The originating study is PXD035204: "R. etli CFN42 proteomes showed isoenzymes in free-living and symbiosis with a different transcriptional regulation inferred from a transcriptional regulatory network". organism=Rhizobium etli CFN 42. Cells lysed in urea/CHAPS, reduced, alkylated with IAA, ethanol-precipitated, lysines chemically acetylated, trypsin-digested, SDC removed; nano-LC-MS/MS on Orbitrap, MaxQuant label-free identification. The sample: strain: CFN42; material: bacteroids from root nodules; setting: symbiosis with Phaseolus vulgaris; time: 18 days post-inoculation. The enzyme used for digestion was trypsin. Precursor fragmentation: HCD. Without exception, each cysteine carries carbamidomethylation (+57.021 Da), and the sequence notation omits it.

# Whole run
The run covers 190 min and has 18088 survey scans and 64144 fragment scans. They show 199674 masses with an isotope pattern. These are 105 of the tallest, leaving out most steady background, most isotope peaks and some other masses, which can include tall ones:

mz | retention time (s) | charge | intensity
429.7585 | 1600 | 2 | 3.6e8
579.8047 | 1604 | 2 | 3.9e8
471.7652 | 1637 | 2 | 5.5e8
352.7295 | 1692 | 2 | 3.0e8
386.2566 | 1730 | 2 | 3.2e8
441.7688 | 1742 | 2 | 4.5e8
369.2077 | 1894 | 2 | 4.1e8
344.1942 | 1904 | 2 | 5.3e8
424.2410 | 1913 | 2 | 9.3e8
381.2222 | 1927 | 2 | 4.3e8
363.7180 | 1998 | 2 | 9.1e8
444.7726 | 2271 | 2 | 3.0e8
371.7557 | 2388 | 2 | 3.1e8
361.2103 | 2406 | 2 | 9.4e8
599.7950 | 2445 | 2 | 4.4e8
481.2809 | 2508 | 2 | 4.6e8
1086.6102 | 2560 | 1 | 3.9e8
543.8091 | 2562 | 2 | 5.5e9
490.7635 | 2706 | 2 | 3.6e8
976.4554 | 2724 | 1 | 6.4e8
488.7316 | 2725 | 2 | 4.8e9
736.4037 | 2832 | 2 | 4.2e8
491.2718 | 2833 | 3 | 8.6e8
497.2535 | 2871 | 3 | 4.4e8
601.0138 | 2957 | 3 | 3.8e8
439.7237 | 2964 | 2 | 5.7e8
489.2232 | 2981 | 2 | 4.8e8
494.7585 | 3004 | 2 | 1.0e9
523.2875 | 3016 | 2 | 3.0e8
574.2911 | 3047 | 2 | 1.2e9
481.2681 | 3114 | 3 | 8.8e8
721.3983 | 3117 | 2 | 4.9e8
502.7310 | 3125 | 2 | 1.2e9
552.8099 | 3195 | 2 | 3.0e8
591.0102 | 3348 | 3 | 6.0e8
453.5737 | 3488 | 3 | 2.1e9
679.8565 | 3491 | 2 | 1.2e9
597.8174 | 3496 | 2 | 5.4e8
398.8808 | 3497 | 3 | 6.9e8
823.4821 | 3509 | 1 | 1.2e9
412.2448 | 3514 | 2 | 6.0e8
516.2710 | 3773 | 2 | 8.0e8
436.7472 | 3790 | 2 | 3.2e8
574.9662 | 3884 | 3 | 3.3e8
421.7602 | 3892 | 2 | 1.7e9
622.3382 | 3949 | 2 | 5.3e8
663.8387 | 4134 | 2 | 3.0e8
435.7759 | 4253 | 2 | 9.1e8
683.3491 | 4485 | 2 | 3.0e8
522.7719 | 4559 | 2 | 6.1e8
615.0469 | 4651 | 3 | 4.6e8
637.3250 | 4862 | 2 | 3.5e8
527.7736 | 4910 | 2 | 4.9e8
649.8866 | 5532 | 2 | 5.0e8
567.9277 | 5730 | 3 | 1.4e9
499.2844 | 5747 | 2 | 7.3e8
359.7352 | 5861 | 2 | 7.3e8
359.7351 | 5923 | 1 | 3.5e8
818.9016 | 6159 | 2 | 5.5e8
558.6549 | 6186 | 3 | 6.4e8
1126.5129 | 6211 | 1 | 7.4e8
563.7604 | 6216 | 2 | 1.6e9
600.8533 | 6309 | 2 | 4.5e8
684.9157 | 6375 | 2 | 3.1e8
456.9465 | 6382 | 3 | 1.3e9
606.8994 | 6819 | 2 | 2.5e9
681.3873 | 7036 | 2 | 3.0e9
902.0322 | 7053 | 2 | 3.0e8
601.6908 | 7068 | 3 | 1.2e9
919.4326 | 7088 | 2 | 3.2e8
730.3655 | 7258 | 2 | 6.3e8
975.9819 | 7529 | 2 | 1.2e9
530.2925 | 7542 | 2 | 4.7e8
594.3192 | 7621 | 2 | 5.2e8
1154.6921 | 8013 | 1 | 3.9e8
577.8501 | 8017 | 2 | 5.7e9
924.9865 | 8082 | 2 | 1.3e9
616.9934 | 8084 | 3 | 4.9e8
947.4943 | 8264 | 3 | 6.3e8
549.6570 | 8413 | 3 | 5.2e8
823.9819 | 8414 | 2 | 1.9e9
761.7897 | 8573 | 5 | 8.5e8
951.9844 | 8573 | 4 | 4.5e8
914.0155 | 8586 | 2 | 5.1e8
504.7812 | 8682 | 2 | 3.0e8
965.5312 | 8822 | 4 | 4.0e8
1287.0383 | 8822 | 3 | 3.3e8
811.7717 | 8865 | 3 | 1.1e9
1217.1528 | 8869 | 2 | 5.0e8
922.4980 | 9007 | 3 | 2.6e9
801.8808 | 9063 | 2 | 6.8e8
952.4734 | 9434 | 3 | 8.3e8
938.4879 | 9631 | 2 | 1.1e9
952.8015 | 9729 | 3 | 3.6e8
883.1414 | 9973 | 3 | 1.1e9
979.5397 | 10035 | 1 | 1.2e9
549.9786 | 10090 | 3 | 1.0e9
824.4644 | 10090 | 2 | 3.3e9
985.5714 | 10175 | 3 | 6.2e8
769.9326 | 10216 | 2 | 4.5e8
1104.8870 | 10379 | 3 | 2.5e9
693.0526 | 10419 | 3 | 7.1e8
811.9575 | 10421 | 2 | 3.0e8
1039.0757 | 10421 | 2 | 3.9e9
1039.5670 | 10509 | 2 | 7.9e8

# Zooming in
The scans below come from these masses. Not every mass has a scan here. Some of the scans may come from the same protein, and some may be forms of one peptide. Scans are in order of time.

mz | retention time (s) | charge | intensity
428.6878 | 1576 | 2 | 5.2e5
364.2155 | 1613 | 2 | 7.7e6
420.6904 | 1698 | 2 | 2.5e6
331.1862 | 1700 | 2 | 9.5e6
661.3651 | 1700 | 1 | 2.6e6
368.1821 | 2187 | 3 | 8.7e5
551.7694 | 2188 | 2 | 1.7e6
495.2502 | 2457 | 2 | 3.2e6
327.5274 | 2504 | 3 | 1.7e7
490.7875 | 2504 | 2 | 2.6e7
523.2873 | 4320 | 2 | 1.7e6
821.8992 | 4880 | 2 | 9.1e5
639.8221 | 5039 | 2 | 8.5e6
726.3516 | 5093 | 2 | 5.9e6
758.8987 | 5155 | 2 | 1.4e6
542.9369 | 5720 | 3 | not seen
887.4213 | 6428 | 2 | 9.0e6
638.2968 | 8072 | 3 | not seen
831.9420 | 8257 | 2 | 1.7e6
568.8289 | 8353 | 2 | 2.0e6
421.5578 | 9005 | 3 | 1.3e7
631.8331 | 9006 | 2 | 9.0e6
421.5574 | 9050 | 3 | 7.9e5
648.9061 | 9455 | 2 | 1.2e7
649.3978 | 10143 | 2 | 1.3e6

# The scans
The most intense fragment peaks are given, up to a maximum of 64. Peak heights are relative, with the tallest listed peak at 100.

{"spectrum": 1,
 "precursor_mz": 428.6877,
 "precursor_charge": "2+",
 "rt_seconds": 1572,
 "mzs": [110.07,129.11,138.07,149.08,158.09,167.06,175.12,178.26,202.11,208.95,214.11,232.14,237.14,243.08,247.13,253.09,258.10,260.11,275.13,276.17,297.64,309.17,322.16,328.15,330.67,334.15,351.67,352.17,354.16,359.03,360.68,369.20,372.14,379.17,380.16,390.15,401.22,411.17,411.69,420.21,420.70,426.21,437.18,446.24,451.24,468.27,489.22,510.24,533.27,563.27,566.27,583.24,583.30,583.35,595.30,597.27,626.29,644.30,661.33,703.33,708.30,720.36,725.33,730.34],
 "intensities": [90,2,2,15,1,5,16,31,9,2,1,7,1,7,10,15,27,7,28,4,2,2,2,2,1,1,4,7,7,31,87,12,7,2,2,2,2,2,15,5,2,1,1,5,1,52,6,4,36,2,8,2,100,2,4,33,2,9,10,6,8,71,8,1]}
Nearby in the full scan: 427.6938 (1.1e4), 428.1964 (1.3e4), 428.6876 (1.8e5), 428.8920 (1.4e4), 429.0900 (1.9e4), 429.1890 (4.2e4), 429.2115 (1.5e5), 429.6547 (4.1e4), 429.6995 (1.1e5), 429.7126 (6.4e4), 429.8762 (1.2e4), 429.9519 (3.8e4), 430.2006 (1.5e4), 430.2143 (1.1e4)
Possible sequences:
* MQSSM(+15.99)TR (90%)
Fragment annotation: 533.27 -> y5-CH4SO | 597.27 -> y5 | 175.12 -> y1 | 661.33 -> y6-CH4SO | 708.30 -> y6-NH3 | 725.33 -> y6 | 243.08 -> b2-NH3 | 354.16 -> y6-H2O++ | 260.11 -> b2 | 446.24 -> y4-CH4SO | 510.24 -> y4 | 276.17 -> y2 | 158.09 -> y1-NH3

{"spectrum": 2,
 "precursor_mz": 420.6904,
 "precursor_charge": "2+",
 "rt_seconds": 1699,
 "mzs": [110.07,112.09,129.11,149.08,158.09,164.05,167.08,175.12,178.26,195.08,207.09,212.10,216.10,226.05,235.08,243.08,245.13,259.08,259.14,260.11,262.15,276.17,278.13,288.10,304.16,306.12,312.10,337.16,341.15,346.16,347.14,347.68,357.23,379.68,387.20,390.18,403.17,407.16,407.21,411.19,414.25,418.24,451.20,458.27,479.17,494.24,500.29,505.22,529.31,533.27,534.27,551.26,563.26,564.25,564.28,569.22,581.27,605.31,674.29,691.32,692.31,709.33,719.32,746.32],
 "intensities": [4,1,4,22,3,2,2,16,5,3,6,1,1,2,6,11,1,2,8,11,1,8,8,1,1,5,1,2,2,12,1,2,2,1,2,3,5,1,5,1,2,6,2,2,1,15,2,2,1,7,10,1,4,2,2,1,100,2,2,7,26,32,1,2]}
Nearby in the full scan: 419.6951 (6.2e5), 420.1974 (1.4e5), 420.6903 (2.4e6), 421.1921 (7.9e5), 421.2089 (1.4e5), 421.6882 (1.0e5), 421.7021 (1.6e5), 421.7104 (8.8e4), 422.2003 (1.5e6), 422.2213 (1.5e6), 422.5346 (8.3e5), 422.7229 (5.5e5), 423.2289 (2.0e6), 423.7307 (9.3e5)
Compared with scan 1, the neutral mass is about 15.99 Da lighter. The peaks in common include scan 1's b2, y1 and y2. Moved by the same mass: that scan's y4 to 494.24, y5 to 581.27, y6 to 709.33.
Possible sequences:
* MQSSMTR (99%)
Fragment annotation: 581.27 -> y5 | 709.33 -> y6 | 692.31 -> y6-NH3 | 175.12 -> y1 | 494.24 -> y4 | 346.16 -> y6-H2O++ | 243.08 -> b2-NH3 | 260.11 -> b2 | 276.17 -> y2 | 259.14 -> y2-NH3 | 691.32 -> y6-H2O | 407.21 -> y3 | 563.26 -> y5-H2O | 158.09 -> y1-NH3 | 390.18 -> y3-NH3 | 564.25 -> y5-NH3 | 347.14 -> b3 | 407.16 -> int SSMT | 216.10 -> int QS | 112.09 -> imm R-NH3

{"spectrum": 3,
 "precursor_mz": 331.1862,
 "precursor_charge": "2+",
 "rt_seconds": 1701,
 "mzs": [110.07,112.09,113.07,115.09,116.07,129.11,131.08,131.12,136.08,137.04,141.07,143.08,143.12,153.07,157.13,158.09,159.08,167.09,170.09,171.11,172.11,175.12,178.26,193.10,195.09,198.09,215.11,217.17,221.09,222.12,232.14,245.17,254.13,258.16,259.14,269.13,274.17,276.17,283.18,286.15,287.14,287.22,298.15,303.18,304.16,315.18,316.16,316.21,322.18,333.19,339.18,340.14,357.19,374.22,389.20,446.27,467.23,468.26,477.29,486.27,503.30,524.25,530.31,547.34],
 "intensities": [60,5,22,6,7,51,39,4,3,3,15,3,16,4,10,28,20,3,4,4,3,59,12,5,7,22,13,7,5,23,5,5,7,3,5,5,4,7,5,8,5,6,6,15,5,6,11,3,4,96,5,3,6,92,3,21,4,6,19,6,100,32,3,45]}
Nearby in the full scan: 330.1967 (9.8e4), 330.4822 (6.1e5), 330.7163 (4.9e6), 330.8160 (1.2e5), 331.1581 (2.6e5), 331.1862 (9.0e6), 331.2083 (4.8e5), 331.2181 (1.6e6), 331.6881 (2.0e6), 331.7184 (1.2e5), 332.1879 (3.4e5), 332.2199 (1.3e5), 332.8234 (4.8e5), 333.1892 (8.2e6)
Possible sequences:
* GTGLGTR (99%)
Fragment annotation: 503.30 -> y5 | 333.19 -> y3 | 175.12 -> y1 | 131.08 -> a2 | 158.09 -> y1-NH3 | 198.09 -> b3-H2O | 446.27 -> y4 | 159.08 -> b2 | 143.12 -> int GL-CO | 141.07 -> b2-H2O | 316.16 -> y3-NH3 | 276.17 -> y2 | 315.18 -> y3-H2O | 486.27 -> y5-NH3 | 259.14 -> y2-NH3 | 112.09 -> imm R-NH3 | 171.11 -> int GL | 322.18 -> p-H2O++ | 258.16 -> y2-H2O

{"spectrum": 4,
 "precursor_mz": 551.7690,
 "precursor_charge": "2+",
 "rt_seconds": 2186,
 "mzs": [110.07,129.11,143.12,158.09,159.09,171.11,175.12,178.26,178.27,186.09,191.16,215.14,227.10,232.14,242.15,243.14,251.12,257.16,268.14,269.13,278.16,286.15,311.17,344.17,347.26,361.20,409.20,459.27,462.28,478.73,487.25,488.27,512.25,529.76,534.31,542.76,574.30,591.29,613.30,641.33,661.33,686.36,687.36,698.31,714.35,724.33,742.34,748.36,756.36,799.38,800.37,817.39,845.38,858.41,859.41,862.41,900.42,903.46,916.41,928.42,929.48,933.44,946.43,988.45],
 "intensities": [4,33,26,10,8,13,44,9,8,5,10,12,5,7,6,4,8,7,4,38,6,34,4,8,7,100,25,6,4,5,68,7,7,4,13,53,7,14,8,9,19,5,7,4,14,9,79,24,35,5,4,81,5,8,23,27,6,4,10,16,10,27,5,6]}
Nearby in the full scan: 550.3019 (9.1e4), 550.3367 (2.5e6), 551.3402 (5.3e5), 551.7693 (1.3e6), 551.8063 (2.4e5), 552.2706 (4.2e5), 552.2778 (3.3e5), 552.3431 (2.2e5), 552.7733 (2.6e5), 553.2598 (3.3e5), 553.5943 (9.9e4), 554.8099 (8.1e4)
Possible sequences:
* ERPETEWR (99%)
Fragment annotation: 361.20 -> y2 | 817.39 -> y6 | 742.34 -> b6 | 487.25 -> y7++ | 542.76 -> p-H2O++ | 175.12 -> y1 | 269.13 -> b2-NH3 | 286.15 -> b2 | 409.20 -> y6++ | 928.42 -> b7 | 591.29 -> y4 | 714.35 -> a6 | 158.09 -> y1-NH3 | 724.33 -> b6-H2O | 344.17 -> y2-NH3 | 159.09 -> imm W | 613.30 -> b5 | 512.25 -> b4 | 900.42 -> a7 | 227.10 -> int PE | 478.73 -> y7-NH3++ | 799.38 -> y6-H2O | 800.37 -> y6-NH3 | 268.14 -> b2-H2O
Likely interfering peptide: GLANSSDQVGR, charge 2, m/z 552.28; its peaks: 171.11 -> b2 | 232.14 -> y2 | 242.15 -> b3 | 459.27 -> y4 | 574.30 -> y5 | 661.33 -> y6 | 748.36 -> y7 | 862.41 -> y8 | 933.44 -> y9

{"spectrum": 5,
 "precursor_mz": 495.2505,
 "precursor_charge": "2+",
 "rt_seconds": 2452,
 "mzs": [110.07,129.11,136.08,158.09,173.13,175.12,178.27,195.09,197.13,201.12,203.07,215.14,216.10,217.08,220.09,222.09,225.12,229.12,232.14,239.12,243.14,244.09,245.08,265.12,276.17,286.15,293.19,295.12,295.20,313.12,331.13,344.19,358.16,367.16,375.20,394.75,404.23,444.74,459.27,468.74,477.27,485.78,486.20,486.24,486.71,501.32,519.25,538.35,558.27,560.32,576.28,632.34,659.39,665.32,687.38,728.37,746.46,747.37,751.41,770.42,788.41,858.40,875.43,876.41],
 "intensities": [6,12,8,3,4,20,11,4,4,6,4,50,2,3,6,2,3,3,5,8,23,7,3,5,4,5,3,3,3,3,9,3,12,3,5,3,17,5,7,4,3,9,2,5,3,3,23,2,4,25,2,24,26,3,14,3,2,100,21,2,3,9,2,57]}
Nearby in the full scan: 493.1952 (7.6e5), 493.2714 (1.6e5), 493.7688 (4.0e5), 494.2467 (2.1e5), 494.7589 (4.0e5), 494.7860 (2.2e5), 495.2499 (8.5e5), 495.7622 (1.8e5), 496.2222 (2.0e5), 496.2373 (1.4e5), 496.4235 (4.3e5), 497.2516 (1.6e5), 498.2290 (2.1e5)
Possible sequences:
* IEDIDQTR (99%)
Fragment annotation: 747.37 -> y6 | 876.41 -> y7 | 215.14 -> a2 | 632.34 -> y5 | 243.14 -> b2 | 519.25 -> y4 | 175.12 -> y1 | 404.23 -> y3 | 358.16 -> b3 | 858.40 -> y7-H2O | 244.09 -> int DQ | 201.12 -> int DI-CO | 276.17 -> y2 | 245.08 -> int ED | 217.08 -> int ED-CO | 158.09 -> y1-NH3 | 229.12 -> int DI | 225.12 -> b2-H2O | 216.10 -> int DQ-CO

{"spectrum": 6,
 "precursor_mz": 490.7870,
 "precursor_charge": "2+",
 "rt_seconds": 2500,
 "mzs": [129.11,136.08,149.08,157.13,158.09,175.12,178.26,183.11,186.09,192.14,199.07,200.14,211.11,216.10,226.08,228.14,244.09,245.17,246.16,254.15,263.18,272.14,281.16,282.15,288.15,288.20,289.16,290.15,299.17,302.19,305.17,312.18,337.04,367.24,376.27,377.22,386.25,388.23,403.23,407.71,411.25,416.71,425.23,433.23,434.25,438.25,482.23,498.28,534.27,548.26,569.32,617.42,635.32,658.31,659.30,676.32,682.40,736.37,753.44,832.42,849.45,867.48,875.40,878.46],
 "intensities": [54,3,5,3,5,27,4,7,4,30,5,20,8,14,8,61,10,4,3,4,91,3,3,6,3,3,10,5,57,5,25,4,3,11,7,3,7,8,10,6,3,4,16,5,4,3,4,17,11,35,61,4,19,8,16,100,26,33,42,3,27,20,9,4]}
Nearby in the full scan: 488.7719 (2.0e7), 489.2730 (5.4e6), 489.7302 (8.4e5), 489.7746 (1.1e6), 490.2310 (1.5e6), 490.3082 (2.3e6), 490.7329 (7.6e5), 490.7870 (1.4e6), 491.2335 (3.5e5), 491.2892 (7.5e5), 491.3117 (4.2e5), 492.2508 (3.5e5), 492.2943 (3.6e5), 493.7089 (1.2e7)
Possible sequences:
* INAIASVHR (99%)
Fragment annotation: 228.14 -> b2 | 569.32 -> y5 | 299.17 -> b3 | 753.44 -> y7 | 175.12 -> y1 | 682.40 -> y6 | 200.14 -> a2 | 867.48 -> y8 | 498.28 -> y4 | 211.11 -> b2-NH3 | 282.15 -> b3-NH3 | 158.09 -> y1-NH3 | 312.18 -> y2 | 434.25 -> y8++ | 411.25 -> y3 | 377.22 -> y7++ | 281.16 -> b3-H2O
Likely interfering peptide: NETTMIDR, charge 2, m/z 490.23; its peaks: 244.09 -> b2 | 290.15 -> y2 | 403.23 -> y3 | 534.27 -> y4 | 635.32 -> y5 | 736.37 -> y6

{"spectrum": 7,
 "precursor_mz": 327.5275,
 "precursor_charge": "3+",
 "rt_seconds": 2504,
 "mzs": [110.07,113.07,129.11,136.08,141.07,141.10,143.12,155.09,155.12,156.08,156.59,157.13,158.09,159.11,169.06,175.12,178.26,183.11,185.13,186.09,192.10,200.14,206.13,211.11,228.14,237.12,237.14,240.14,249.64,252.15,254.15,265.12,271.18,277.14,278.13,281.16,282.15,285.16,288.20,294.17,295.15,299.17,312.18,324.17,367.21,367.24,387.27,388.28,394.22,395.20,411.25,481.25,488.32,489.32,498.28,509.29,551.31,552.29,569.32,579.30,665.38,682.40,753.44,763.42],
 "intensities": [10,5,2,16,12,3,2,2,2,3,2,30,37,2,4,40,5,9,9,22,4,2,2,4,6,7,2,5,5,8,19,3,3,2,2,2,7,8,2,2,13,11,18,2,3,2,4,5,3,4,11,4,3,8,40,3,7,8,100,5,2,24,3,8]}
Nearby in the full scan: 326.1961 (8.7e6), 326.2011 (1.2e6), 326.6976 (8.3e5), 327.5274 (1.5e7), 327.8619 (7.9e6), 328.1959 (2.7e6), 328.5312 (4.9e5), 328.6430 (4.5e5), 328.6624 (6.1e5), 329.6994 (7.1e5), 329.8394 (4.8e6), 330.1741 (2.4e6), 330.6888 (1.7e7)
The same neutral mass as scan 6, in a different charge state and at about the same time. Recurring here: that scan's b3, y1, y2, y3, y4, y5, y6 and y7.
Possible sequences:
* INAIASVHR (99%)
Fragment annotation: 569.32 -> y5 | 175.12 -> y1 | 498.28 -> y4 | 158.09 -> y1-NH3 | 157.13 -> int AI-CO | 682.40 -> y6 | 186.09 -> int NA | 312.18 -> y2 | 295.15 -> y2-NH3 | 411.25 -> y3 | 299.17 -> b3 | 110.07 -> imm H | 185.13 -> int AI | 285.16 -> y5++ | 552.29 -> y5-NH3 | 551.31 -> y5-H2O | 282.15 -> b3-NH3 | 228.14 -> b2 | 249.64 -> y4++ | 395.20 -> int ASVH | 211.11 -> b2-NH3 | 481.25 -> y4-NH3 | 271.18 -> a3 | 753.44 -> y7 | 394.22 -> y3-NH3 | 156.59 -> y2++ | 206.13 -> y3++ | 665.38 -> y6-NH3 | 200.14 -> a2 | 281.16 -> b3-H2O | 294.17 -> y2-H2O | 237.14 -> int VH | 324.17 -> int SVH

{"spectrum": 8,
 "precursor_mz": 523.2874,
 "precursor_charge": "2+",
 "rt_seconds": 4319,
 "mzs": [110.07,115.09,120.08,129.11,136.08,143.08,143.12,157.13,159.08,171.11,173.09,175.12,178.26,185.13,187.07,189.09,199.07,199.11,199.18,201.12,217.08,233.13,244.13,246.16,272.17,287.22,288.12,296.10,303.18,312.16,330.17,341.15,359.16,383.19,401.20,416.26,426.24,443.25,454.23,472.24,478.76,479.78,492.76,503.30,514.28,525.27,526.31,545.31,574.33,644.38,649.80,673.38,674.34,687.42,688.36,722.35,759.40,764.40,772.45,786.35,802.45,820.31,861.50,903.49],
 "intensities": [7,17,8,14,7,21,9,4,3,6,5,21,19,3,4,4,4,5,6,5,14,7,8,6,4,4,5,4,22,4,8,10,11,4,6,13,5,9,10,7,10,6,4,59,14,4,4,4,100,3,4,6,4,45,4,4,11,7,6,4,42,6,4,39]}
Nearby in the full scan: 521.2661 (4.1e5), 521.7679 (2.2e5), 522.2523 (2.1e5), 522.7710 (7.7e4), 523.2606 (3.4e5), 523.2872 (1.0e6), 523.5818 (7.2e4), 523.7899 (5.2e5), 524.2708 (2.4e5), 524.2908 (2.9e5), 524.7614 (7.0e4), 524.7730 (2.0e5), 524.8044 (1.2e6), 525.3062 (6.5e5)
Possible sequences:
* AATDLASIGAR (99%)
Fragment annotation: 574.33 -> y6 | 503.30 -> y5 | 687.42 -> y7 | 802.45 -> y8 | 903.49 -> y9 | 303.18 -> y3 | 175.12 -> y1 | 143.08 -> b2 | 115.09 -> a2 | 514.28 -> p-H2O++ | 217.08 -> int TD | 416.26 -> y4 | 359.16 -> b4 | 341.15 -> b4-H2O | 478.76 -> y10-H2O++ | 454.23 -> b5-H2O | 143.12 -> int IG-CO | 443.25 -> y9-H2O++ | 330.17 -> int TDL | 244.13 -> b3 | 472.24 -> b5 | 171.11 -> int IG | 246.16 -> y2 | 401.20 -> int ATDL | 288.12 -> int ATD | 173.09 -> int AT | 201.12 -> int SI | 199.07 -> int TD-H2O | 525.27 -> b6-H2O | 312.16 -> int TDL-H2O | 157.13 -> int LA-CO | 189.09 -> int TD-CO | 185.13 -> int LA | 159.08 -> int AS

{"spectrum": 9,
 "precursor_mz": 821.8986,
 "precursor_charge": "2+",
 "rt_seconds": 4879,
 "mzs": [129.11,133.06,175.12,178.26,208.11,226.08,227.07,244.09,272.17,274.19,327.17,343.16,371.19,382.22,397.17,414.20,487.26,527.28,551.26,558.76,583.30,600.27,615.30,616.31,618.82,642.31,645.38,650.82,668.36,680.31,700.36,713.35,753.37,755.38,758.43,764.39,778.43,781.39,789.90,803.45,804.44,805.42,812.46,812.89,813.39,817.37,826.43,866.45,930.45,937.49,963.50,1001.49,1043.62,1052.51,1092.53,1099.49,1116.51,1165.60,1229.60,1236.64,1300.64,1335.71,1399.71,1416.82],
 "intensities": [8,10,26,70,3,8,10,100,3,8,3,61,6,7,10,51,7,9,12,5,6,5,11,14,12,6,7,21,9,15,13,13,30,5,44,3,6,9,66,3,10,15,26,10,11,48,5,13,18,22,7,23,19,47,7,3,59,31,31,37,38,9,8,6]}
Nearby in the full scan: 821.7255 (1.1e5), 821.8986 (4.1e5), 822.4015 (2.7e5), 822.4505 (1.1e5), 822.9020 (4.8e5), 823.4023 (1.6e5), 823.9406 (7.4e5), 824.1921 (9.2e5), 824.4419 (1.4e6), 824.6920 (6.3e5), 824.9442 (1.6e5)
Possible sequences:
* DQVAIDALHETQM(+15.99)R (99%)
Fragment annotation: 244.09 -> b2 | 789.90 -> p-CH4SO++ | 343.16 -> b3 | 1116.51 -> y9 | 414.20 -> b4 | 817.37 -> y6 | 1052.51 -> y9-CH4SO | 1300.64 -> y11 | 1236.64 -> y11-CH4SO | 1229.60 -> y10 | 1165.60 -> y10-CH4SO | 753.37 -> y6-CH4SO | 175.12 -> y1 | 1001.49 -> y8 | 937.49 -> y8-CH4SO | 650.82 -> y11++ | 930.45 -> y7 | 680.31 -> y5 | 616.31 -> y5-CH4SO | 866.45 -> y7-CH4SO | 700.36 -> y12++ | 713.35 -> b7 | 618.82 -> y11-CH4SO++ | 551.26 -> y4 | 615.30 -> y10++ | 813.39 -> p-NH3++ | 397.17 -> b4-NH3 | 227.07 -> b2-NH3 | 812.89 -> p-H2O++ | 1335.71 -> y12-CH4SO | 668.36 -> y12-CH4SO++ | 527.28 -> b5 | 1399.71 -> y12 | 226.08 -> b2-H2O | 1092.53 -> b10 | 487.26 -> y4-CH4SO | 963.50 -> b9 | 583.30 -> y10-CH4SO++ | 642.31 -> b6 | 371.19 -> int AIDA | 755.38 -> y13-H2O++ | 558.76 -> y9++ | 826.43 -> b8 | 1099.49 -> y9-NH3 | 764.39 -> y13++

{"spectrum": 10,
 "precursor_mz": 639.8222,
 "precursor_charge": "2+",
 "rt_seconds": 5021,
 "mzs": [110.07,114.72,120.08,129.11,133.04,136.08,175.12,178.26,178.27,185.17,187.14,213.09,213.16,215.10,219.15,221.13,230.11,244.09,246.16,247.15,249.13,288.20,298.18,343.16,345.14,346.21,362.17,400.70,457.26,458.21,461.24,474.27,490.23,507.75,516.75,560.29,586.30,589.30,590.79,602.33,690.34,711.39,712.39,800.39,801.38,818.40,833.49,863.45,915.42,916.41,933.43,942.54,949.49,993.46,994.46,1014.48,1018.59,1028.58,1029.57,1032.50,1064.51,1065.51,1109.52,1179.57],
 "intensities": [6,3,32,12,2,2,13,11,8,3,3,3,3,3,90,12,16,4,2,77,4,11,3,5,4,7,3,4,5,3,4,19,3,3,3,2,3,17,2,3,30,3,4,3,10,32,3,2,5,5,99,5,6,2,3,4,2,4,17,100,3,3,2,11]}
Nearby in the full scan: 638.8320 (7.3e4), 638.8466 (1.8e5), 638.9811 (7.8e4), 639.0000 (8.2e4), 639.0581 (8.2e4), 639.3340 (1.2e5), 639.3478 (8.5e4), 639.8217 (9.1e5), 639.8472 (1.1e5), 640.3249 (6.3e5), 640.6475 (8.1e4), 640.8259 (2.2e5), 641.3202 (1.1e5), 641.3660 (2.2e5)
Possible sequences:
* VFVDQTDGELR (99%)
Fragment annotation: 1032.50 -> y9 | 933.43 -> y8 | 219.15 -> a2 | 247.15 -> b2 | 120.08 -> imm F | 818.40 -> y7 | 690.34 -> b6 | 474.27 -> y4 | 589.30 -> b5 | 230.11 -> int QT | 175.12 -> y1 | 288.20 -> y2 | 1179.57 -> y10 | 801.38 -> y7-NH3 | 346.21 -> b3 | 916.41 -> y8-NH3 | 343.16 -> int VDQ | 915.42 -> y8-H2O | 1014.48 -> y9-H2O | 244.09 -> int DQ | 461.24 -> b4 | 345.14 -> int DQT | 400.70 -> y7-H2O++ | 362.17 -> int FVD | 215.10 -> int VD | 800.39 -> y7-H2O | 507.75 -> y9-H2O++ | 490.23 -> int FVDQ | 516.75 -> y9++ | 458.21 -> y8-H2O++

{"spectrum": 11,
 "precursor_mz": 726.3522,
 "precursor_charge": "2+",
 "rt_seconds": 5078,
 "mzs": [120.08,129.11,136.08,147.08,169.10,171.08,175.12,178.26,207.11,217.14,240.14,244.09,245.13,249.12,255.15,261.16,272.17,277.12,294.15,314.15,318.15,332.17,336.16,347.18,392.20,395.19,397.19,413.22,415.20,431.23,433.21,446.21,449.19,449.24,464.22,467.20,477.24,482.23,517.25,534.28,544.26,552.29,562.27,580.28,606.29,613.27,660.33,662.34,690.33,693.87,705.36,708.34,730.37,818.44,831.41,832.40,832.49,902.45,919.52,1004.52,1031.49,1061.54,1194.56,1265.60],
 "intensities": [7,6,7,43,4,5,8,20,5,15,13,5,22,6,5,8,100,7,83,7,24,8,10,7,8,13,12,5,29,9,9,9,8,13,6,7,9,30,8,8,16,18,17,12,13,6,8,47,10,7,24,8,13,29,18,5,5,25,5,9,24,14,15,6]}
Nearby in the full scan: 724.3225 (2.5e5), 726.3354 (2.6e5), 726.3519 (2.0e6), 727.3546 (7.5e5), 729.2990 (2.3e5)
Possible sequences:
* VSAYEATGQSWPR (99%)
Fragment annotation: 272.17 -> y2 | 902.45 -> y8 | 1031.49 -> y9 | 831.41 -> y7 | 1194.56 -> y10 | 730.37 -> y6 | 240.14 -> b3-H2O | 175.12 -> y1 | 136.08 -> imm Y | 1265.60 -> y11 | 255.15 -> y2-NH3 | 169.10 -> b2-H2O

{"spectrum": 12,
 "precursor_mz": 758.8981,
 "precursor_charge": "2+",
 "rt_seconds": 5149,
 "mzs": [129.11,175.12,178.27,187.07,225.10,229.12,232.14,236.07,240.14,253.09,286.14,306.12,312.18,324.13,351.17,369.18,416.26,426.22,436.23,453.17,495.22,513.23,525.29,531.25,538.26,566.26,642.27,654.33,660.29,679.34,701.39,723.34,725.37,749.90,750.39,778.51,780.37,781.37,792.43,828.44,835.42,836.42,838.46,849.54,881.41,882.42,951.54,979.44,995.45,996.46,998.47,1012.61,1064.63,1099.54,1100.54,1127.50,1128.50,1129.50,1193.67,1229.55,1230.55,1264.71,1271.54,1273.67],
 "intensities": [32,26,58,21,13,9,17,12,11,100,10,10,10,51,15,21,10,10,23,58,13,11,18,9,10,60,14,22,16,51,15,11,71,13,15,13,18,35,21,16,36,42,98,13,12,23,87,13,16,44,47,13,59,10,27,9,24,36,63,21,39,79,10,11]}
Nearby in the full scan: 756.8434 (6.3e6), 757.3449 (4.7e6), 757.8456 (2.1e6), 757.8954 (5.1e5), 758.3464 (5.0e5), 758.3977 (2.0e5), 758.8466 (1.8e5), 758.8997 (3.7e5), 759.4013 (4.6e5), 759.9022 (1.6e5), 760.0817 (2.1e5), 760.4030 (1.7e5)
Possible sequences:
* DHAELLLAEVNHR (99%)
Fragment annotation: 253.09 -> b2 | 838.46 -> y7 | 951.54 -> y8 | 1264.71 -> y11 | 725.37 -> y6 | 1193.67 -> y10 | 566.26 -> b5 | 1064.63 -> y9 | 453.17 -> b4 | 679.34 -> b6 | 324.13 -> b3 | 175.12 -> y1 | 654.33 -> y5 | 792.43 -> b7 | 525.29 -> y4 | 750.39 -> p-NH3++ | 701.39 -> y12++ | 749.90 -> p-H2O++ | 225.10 -> a2 | 312.18 -> y2 | 538.26 -> a5 | 426.22 -> y3 | 306.12 -> b3-H2O | 229.12 -> int EV

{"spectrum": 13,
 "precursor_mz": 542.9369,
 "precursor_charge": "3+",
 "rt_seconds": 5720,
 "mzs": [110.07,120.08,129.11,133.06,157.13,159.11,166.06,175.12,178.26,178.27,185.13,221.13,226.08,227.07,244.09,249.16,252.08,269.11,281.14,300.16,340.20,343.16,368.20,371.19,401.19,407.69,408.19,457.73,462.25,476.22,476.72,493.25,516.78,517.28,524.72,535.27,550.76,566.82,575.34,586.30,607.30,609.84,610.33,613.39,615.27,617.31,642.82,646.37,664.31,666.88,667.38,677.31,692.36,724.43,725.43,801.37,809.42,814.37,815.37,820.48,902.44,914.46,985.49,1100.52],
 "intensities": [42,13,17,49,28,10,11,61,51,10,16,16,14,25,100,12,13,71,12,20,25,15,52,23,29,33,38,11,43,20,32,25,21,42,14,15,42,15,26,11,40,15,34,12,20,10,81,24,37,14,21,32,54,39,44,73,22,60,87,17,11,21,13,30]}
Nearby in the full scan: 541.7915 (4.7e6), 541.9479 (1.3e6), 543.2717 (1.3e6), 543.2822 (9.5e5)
Relative to scan 9, this peptide measures about 15.99 Da lighter. Recurring here: that scan's b2, b3 and y1. Moved by the same mass: that scan's y4 to 535.27, y5 to 664.31, y6 to 801.37, y7 to 914.46, y8 to 985.49.
Possible sequences:
* DQVAIDALHETQMR (99%)
Fragment annotation: 244.09 -> b2 | 642.82 -> y11++ | 801.37 -> y6 | 175.12 -> y1 | 692.36 -> y12++ | 110.07 -> imm H | 550.76 -> y9++ | 607.30 -> y10++ | 664.31 -> y5 | 1100.52 -> y9 | 401.19 -> y6++ | 227.07 -> b2-NH3 | 493.25 -> y8++ | 371.19 -> int AIDA | 914.46 -> y7 | 300.16 -> int AID | 535.27 -> y4 | 343.16 -> b3 | 226.08 -> b2-H2O | 985.49 -> y8 | 457.73 -> y7++

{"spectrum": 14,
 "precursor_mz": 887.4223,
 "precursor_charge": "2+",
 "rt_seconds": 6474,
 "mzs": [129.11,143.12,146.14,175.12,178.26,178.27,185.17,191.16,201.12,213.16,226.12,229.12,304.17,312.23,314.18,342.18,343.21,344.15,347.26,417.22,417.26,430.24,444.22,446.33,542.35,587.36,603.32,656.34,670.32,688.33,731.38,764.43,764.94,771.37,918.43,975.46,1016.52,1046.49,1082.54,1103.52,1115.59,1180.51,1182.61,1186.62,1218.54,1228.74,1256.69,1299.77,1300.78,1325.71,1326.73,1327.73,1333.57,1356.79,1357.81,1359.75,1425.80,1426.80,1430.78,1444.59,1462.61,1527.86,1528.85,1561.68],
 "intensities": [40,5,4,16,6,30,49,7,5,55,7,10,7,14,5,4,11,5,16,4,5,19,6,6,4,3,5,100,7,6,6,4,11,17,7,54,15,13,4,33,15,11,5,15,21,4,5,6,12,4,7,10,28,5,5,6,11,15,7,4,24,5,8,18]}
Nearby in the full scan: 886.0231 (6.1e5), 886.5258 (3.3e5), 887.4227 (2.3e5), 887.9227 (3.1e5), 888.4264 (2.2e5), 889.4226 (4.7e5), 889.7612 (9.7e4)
Possible sequences:
* VIVEDDGAGFDPESPAR (99%)
Fragment annotation: 656.34 -> y6 | 213.16 -> b2 | 975.46 -> y9 | 185.17 -> a2 | 1103.52 -> y11 | 1333.57 -> y13 | 1462.61 -> y14 | 1218.54 -> y12 | 430.24 -> y4 | 1561.68 -> y15 | 771.37 -> y7 | 175.12 -> y1 | 312.23 -> b3 | 1046.49 -> y10 | 343.21 -> y3 | 229.12 -> int VE | 918.43 -> y8 | 344.15 -> int VED | 201.12 -> int VE-CO | 1444.59 -> y14-H2O

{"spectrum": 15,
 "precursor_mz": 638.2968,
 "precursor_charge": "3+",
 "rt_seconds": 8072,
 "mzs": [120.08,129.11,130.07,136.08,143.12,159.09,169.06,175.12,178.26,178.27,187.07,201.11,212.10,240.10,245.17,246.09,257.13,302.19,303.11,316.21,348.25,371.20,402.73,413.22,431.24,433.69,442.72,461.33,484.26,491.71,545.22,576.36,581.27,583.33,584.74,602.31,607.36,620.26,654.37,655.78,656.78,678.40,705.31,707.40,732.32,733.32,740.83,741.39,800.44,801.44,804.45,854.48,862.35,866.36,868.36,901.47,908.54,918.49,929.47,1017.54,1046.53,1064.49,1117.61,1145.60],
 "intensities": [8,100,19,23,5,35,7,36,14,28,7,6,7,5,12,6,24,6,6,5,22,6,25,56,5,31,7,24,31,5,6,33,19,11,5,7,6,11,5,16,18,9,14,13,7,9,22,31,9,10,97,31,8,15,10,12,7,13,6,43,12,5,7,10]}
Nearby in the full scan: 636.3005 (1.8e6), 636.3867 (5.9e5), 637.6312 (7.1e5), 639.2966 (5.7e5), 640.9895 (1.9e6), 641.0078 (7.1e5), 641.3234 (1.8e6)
Possible sequences: unidentified

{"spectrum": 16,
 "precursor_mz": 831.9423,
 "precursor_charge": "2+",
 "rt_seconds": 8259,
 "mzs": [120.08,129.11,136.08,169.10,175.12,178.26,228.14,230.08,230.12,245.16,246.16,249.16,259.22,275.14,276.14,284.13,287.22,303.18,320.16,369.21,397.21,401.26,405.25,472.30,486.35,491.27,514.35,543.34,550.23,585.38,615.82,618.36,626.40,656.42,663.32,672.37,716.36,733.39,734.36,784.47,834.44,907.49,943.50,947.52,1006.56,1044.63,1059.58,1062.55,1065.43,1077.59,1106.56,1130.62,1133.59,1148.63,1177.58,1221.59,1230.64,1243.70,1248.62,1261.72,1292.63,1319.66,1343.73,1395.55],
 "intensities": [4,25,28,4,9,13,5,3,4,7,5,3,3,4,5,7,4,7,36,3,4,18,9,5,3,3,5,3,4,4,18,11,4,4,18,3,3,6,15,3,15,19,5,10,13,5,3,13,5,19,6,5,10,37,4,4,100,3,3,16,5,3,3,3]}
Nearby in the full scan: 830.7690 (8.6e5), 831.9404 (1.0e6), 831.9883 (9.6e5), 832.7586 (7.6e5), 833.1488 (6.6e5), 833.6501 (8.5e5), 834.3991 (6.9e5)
Possible sequences:
* VGYLPADITDAGTITR (99%)
Fragment annotation: 1230.64 -> y12 | 320.16 -> b3 | 136.08 -> imm Y | 615.82 -> y12++ | 834.44 -> y8 | 1062.55 -> y10 | 618.36 -> y6 | 947.52 -> y9 | 1133.59 -> y11 | 175.12 -> y1 | 284.13 -> int PAD | 733.39 -> y7 | 169.10 -> int PA | 230.12 -> int AGT | 397.21 -> int LPAD | 672.37 -> y13++ | 1343.73 -> y13

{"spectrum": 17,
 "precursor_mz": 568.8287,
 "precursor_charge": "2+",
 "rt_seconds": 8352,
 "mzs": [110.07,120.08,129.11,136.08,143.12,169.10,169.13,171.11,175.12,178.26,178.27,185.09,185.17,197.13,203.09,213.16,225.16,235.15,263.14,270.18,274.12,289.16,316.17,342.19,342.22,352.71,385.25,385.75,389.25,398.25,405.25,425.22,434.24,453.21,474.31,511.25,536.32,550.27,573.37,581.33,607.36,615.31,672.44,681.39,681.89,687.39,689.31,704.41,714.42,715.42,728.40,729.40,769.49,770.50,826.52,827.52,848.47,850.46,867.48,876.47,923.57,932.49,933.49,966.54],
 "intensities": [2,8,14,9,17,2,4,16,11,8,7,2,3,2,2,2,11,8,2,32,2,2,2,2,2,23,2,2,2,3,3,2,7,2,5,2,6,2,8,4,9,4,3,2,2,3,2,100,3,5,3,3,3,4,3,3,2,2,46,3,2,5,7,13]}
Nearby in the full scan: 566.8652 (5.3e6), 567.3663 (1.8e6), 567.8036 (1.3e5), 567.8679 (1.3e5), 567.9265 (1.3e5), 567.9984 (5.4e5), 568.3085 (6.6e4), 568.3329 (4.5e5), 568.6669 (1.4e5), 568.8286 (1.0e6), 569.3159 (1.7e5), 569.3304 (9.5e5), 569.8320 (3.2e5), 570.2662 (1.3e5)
Possible sequences:
* GLVYPAFLTR (99%)
Fragment annotation: 704.41 -> y6 | 867.48 -> y7 | 270.18 -> b3 | 352.71 -> y6++ | 143.12 -> a2 | 171.11 -> b2 | 966.54 -> y8 | 175.12 -> y1 | 607.36 -> y5 | 136.08 -> imm Y | 120.08 -> imm F | 235.15 -> int VY-CO | 434.24 -> y7++ | 536.32 -> y4 | 185.17 -> int LV-CO | 687.39 -> y6-NH3 | 389.25 -> y3 | 263.14 -> int VY | 169.10 -> int PA | 316.17 -> int PAF | 213.16 -> int LV
Likely interfering peptide: ISREEIFGPVVSVIR, charge 3, m/z 567.66; its peaks: 474.31 -> y4 | 573.37 -> y5 | 615.31 -> b5 | 672.44 -> y6 | 728.40 -> b6 | 769.49 -> y7 | 826.52 -> y8 | 932.49 -> b8

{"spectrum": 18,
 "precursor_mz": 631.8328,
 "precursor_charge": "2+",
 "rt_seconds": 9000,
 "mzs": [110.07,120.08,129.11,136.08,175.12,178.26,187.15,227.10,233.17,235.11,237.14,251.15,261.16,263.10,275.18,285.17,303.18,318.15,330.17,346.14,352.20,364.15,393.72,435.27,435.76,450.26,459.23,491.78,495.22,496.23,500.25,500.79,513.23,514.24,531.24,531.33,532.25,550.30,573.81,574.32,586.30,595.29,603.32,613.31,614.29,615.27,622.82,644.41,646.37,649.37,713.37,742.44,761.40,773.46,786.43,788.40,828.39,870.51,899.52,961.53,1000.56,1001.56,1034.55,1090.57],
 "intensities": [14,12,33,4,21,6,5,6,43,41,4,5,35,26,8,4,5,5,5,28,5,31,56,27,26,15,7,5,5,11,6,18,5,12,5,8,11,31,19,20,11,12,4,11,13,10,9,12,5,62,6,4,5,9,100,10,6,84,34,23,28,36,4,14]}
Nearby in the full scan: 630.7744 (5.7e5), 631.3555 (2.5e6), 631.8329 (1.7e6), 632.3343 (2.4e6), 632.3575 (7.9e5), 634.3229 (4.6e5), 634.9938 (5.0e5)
Possible sequences:
* DFTLHVDFLR (99%)
Fragment annotation: 786.43 -> y6 | 649.37 -> y5 | 393.72 -> y6++ | 235.11 -> a2 | 899.52 -> y7 | 364.15 -> b3 | 550.30 -> y4 | 1000.56 -> y8 | 346.14 -> b3-H2O | 435.27 -> y3 | 263.10 -> b2 | 175.12 -> y1 | 574.32 -> y9++ | 500.79 -> y8++ | 450.26 -> y7++ | 110.07 -> imm H | 614.29 -> b5 | 120.08 -> imm F | 586.30 -> a5 | 622.82 -> p-H2O++ | 459.23 -> b4-H2O | 828.39 -> b7 | 713.37 -> b6 | 352.20 -> int TLH | 251.15 -> int LH | 491.78 -> y8-H2O++ | 237.14 -> int HV
Likely interfering peptide: FIMPELTGVVR, charge 2, m/z 631.35; its peaks: 261.16 -> b2 | 531.33 -> y5 | 644.41 -> y6 | 773.46 -> y7 | 870.51 -> y8 | 1001.56 -> y9

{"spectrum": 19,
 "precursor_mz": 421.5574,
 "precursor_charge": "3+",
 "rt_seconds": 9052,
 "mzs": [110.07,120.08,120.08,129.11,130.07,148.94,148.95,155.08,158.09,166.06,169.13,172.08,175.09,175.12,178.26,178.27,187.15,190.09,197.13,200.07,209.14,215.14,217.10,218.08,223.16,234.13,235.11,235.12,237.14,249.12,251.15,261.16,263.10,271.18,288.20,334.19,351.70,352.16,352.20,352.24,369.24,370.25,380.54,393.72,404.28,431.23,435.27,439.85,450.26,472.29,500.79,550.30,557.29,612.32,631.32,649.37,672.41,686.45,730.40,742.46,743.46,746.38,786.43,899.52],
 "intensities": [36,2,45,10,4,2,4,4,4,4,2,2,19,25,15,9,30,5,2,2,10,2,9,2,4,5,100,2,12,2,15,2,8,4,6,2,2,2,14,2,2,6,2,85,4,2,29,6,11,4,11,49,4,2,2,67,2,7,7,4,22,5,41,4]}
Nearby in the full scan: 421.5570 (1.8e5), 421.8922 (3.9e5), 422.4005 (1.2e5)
Same neutral mass as scan 18, at another charge. The peaks in common include scan 18's y3, y4, y5, y6, y6++, y7, y7++ and y8++.
Possible sequences:
* DFTLHVDFLR (99%)
Fragment annotation: 235.11 -> a2 | 393.72 -> y6++ | 649.37 -> y5 | 550.30 -> y4 | 120.08 -> imm F | 786.43 -> y6 | 110.07 -> imm H | 187.15 -> int TL-CO | 435.27 -> y3 | 175.12 -> y1 | 251.15 -> int LH | 352.20 -> int TLH | 237.14 -> int HV | 450.26 -> y7++ | 500.79 -> y8++ | 209.14 -> int HV-CO | 263.10 -> b2 | 288.20 -> y2 | 158.09 -> y1-NH3 | 223.16 -> int LH-CO | 899.52 -> y7 | 271.18 -> y2-NH3 | 261.16 -> int FL | 334.19 -> int TLH-H2O | 249.12 -> int FT | 352.16 -> int HVD | 197.13 -> int TL-H2O | 215.14 -> int TL

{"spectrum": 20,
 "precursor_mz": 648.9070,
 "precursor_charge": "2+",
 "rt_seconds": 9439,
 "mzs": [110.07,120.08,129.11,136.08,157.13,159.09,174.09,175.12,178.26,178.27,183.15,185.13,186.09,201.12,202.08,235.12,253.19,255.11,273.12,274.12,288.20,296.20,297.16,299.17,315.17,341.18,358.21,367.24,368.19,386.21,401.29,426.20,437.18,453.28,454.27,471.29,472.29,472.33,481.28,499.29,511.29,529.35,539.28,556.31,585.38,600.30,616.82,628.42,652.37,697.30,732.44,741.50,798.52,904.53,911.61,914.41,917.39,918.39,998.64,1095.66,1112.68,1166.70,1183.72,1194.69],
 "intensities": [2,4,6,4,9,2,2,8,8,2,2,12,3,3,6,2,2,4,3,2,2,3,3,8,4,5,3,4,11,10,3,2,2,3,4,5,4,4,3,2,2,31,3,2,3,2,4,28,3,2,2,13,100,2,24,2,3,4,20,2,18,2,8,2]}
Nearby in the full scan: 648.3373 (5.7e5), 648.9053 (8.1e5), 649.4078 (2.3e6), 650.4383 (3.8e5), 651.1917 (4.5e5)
Possible sequences:
* IANSLGLVGALIR (99%)
Fragment annotation: 798.52 -> y8 | 529.35 -> y5 | 628.42 -> y6 | 911.61 -> y9 | 998.64 -> y10 | 1112.68 -> y11 | 741.50 -> y7 | 185.13 -> b2 | 368.19 -> b4-H2O | 386.21 -> b4 | 157.13 -> a2 | 175.12 -> y1 | 1183.72 -> y12 | 299.17 -> b3 | 202.08 -> int NS | 471.29 -> a5 | 255.11 -> int ANS-H2O | 315.17 -> int NSL | 472.33 -> y4 | 539.28 -> b6-NH3 | 273.12 -> int ANS | 297.16 -> int NSL-H2O | 401.29 -> y3 | 201.12 -> int SL | 358.21 -> a4 | 481.28 -> b5-H2O | 186.09 -> int AN | 652.37 -> b7-NH3 | 288.20 -> y2 | 499.29 -> b5 | 1095.66 -> y11-NH3 | 174.09 -> int NS-CO | 556.31 -> b6 | 1166.70 -> y12-NH3

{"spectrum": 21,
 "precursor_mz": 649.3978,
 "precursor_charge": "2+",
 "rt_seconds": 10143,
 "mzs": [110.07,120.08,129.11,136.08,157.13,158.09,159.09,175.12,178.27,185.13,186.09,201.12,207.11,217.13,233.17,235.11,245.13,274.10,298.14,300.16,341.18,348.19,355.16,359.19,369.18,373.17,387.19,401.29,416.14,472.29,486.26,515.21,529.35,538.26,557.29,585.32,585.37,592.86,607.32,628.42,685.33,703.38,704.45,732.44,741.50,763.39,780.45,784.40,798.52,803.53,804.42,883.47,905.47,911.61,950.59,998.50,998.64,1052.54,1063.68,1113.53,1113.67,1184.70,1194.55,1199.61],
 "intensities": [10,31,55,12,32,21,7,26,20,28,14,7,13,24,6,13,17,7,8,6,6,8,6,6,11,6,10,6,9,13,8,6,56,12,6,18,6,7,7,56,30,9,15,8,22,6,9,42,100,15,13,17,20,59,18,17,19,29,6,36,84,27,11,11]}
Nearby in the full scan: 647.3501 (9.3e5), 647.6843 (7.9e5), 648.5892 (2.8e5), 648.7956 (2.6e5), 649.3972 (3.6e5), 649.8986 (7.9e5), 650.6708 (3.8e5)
Relative to scan 20, this peptide measures about 0.98 Da heavier. The peaks in common include scan 20's y1, y3, y5, y6, y7, y8, y9 and y10. Moved by the same mass: that scan's b3 to 300.16, b4 to 387.19, b6 to 557.29, y11 to 1113.67, y12 to 1184.70.
Possible sequences:
* IAN(+0.98)SLGLVGALIR (99%)
Fragment annotation: 798.52 -> y8 | 1113.67 -> y11 | 911.61 -> y9 | 529.35 -> y5 | 628.42 -> y6 | 157.13 -> a2 | 185.13 -> b2 | 1184.70 -> y12 | 175.12 -> y1 | 741.50 -> y7 | 158.09 -> y1-NH3 | 998.64 -> y10 | 369.18 -> b4-H2O | 387.19 -> b4 | 592.86 -> y12++ | 274.10 -> int AN(+0.98)S | 201.12 -> int SL | 359.19 -> a4 | 401.29 -> y3 | 557.29 -> b6 | 373.17 -> int N(+0.98)SLG | 300.16 -> b3

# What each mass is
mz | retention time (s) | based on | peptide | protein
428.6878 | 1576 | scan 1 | MQSSM(+15.99)TR | histidine kinase (Q2K772)
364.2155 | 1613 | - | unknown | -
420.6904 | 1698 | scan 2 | MQSSMTR | histidine kinase (Q2K772)
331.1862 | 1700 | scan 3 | GTGLGTR | histidine kinase (Q2K772)
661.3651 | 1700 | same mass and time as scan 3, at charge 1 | GTGLGTR | histidine kinase (Q2K772)
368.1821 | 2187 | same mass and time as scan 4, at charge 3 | ERPETEWR | gltX2
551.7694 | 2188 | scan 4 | ERPETEWR | gltX2
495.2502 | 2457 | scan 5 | IEDIDQTR | gltX2
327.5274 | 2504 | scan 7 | INAIASVHR | histidine kinase (Q2K772)
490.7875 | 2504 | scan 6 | INAIASVHR | histidine kinase (Q2K772)
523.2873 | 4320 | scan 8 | AATDLASIGAR | Probable oxidoreductase protein (Q2K3Z0)
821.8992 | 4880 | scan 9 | DQVAIDALHETQM(+15.99)R | histidine kinase (Q2K772)
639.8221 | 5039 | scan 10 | VFVDQTDGELR | histidine kinase (Q2K772)
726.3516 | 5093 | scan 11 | VSAYEATGQSWPR | gltX2
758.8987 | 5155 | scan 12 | DHAELLLAEVNHR | histidine kinase (Q2K772)
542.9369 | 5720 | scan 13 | DQVAIDALHETQMR | histidine kinase (Q2K772)
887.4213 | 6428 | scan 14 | VIVEDDGAGFDPESPAR | histidine kinase (Q2K772)
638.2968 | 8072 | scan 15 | unknown | -
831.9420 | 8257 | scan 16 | VGYLPADITDAGTITR | Probable oxidoreductase protein (Q2K3Z0)
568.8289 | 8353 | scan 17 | GLVYPAFLTR | gltX2
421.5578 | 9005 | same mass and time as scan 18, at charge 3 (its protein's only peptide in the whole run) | DFTLHVDFLR | rplY (rests on one peptide)
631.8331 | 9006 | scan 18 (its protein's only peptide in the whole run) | DFTLHVDFLR | rplY (rests on one peptide)
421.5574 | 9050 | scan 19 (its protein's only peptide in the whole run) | DFTLHVDFLR | rplY (rests on one peptide)
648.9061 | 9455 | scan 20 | IANSLGLVGALIR | histidine kinase (Q2K772)
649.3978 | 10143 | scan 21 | IAN(+0.98)SLGLVGALIR | histidine kinase (Q2K772)

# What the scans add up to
- Scans 1, 2, 3, 6, 7, 9, 10, 12, 13, 14, 20 and 21: 8 peptides of histidine kinase (RHE_CH02539, Q2K772). These scans cover residues 109-164 and 244-278 of its 312 residues.
- Scans 4, 5, 11 and 17: 4 peptides of Glutamyl-tRNA synthetase protein (gltX2, Q2K3Q2). These scans cover residues 47-54, 99-108, 115-127 and 141-148 of its 293 residues.
- Scans 8 and 16: 2 peptides of Probable oxidoreductase protein (RHE_CH03691, Q2K3Z0). These scans cover residues 47-73 of its 259 residues.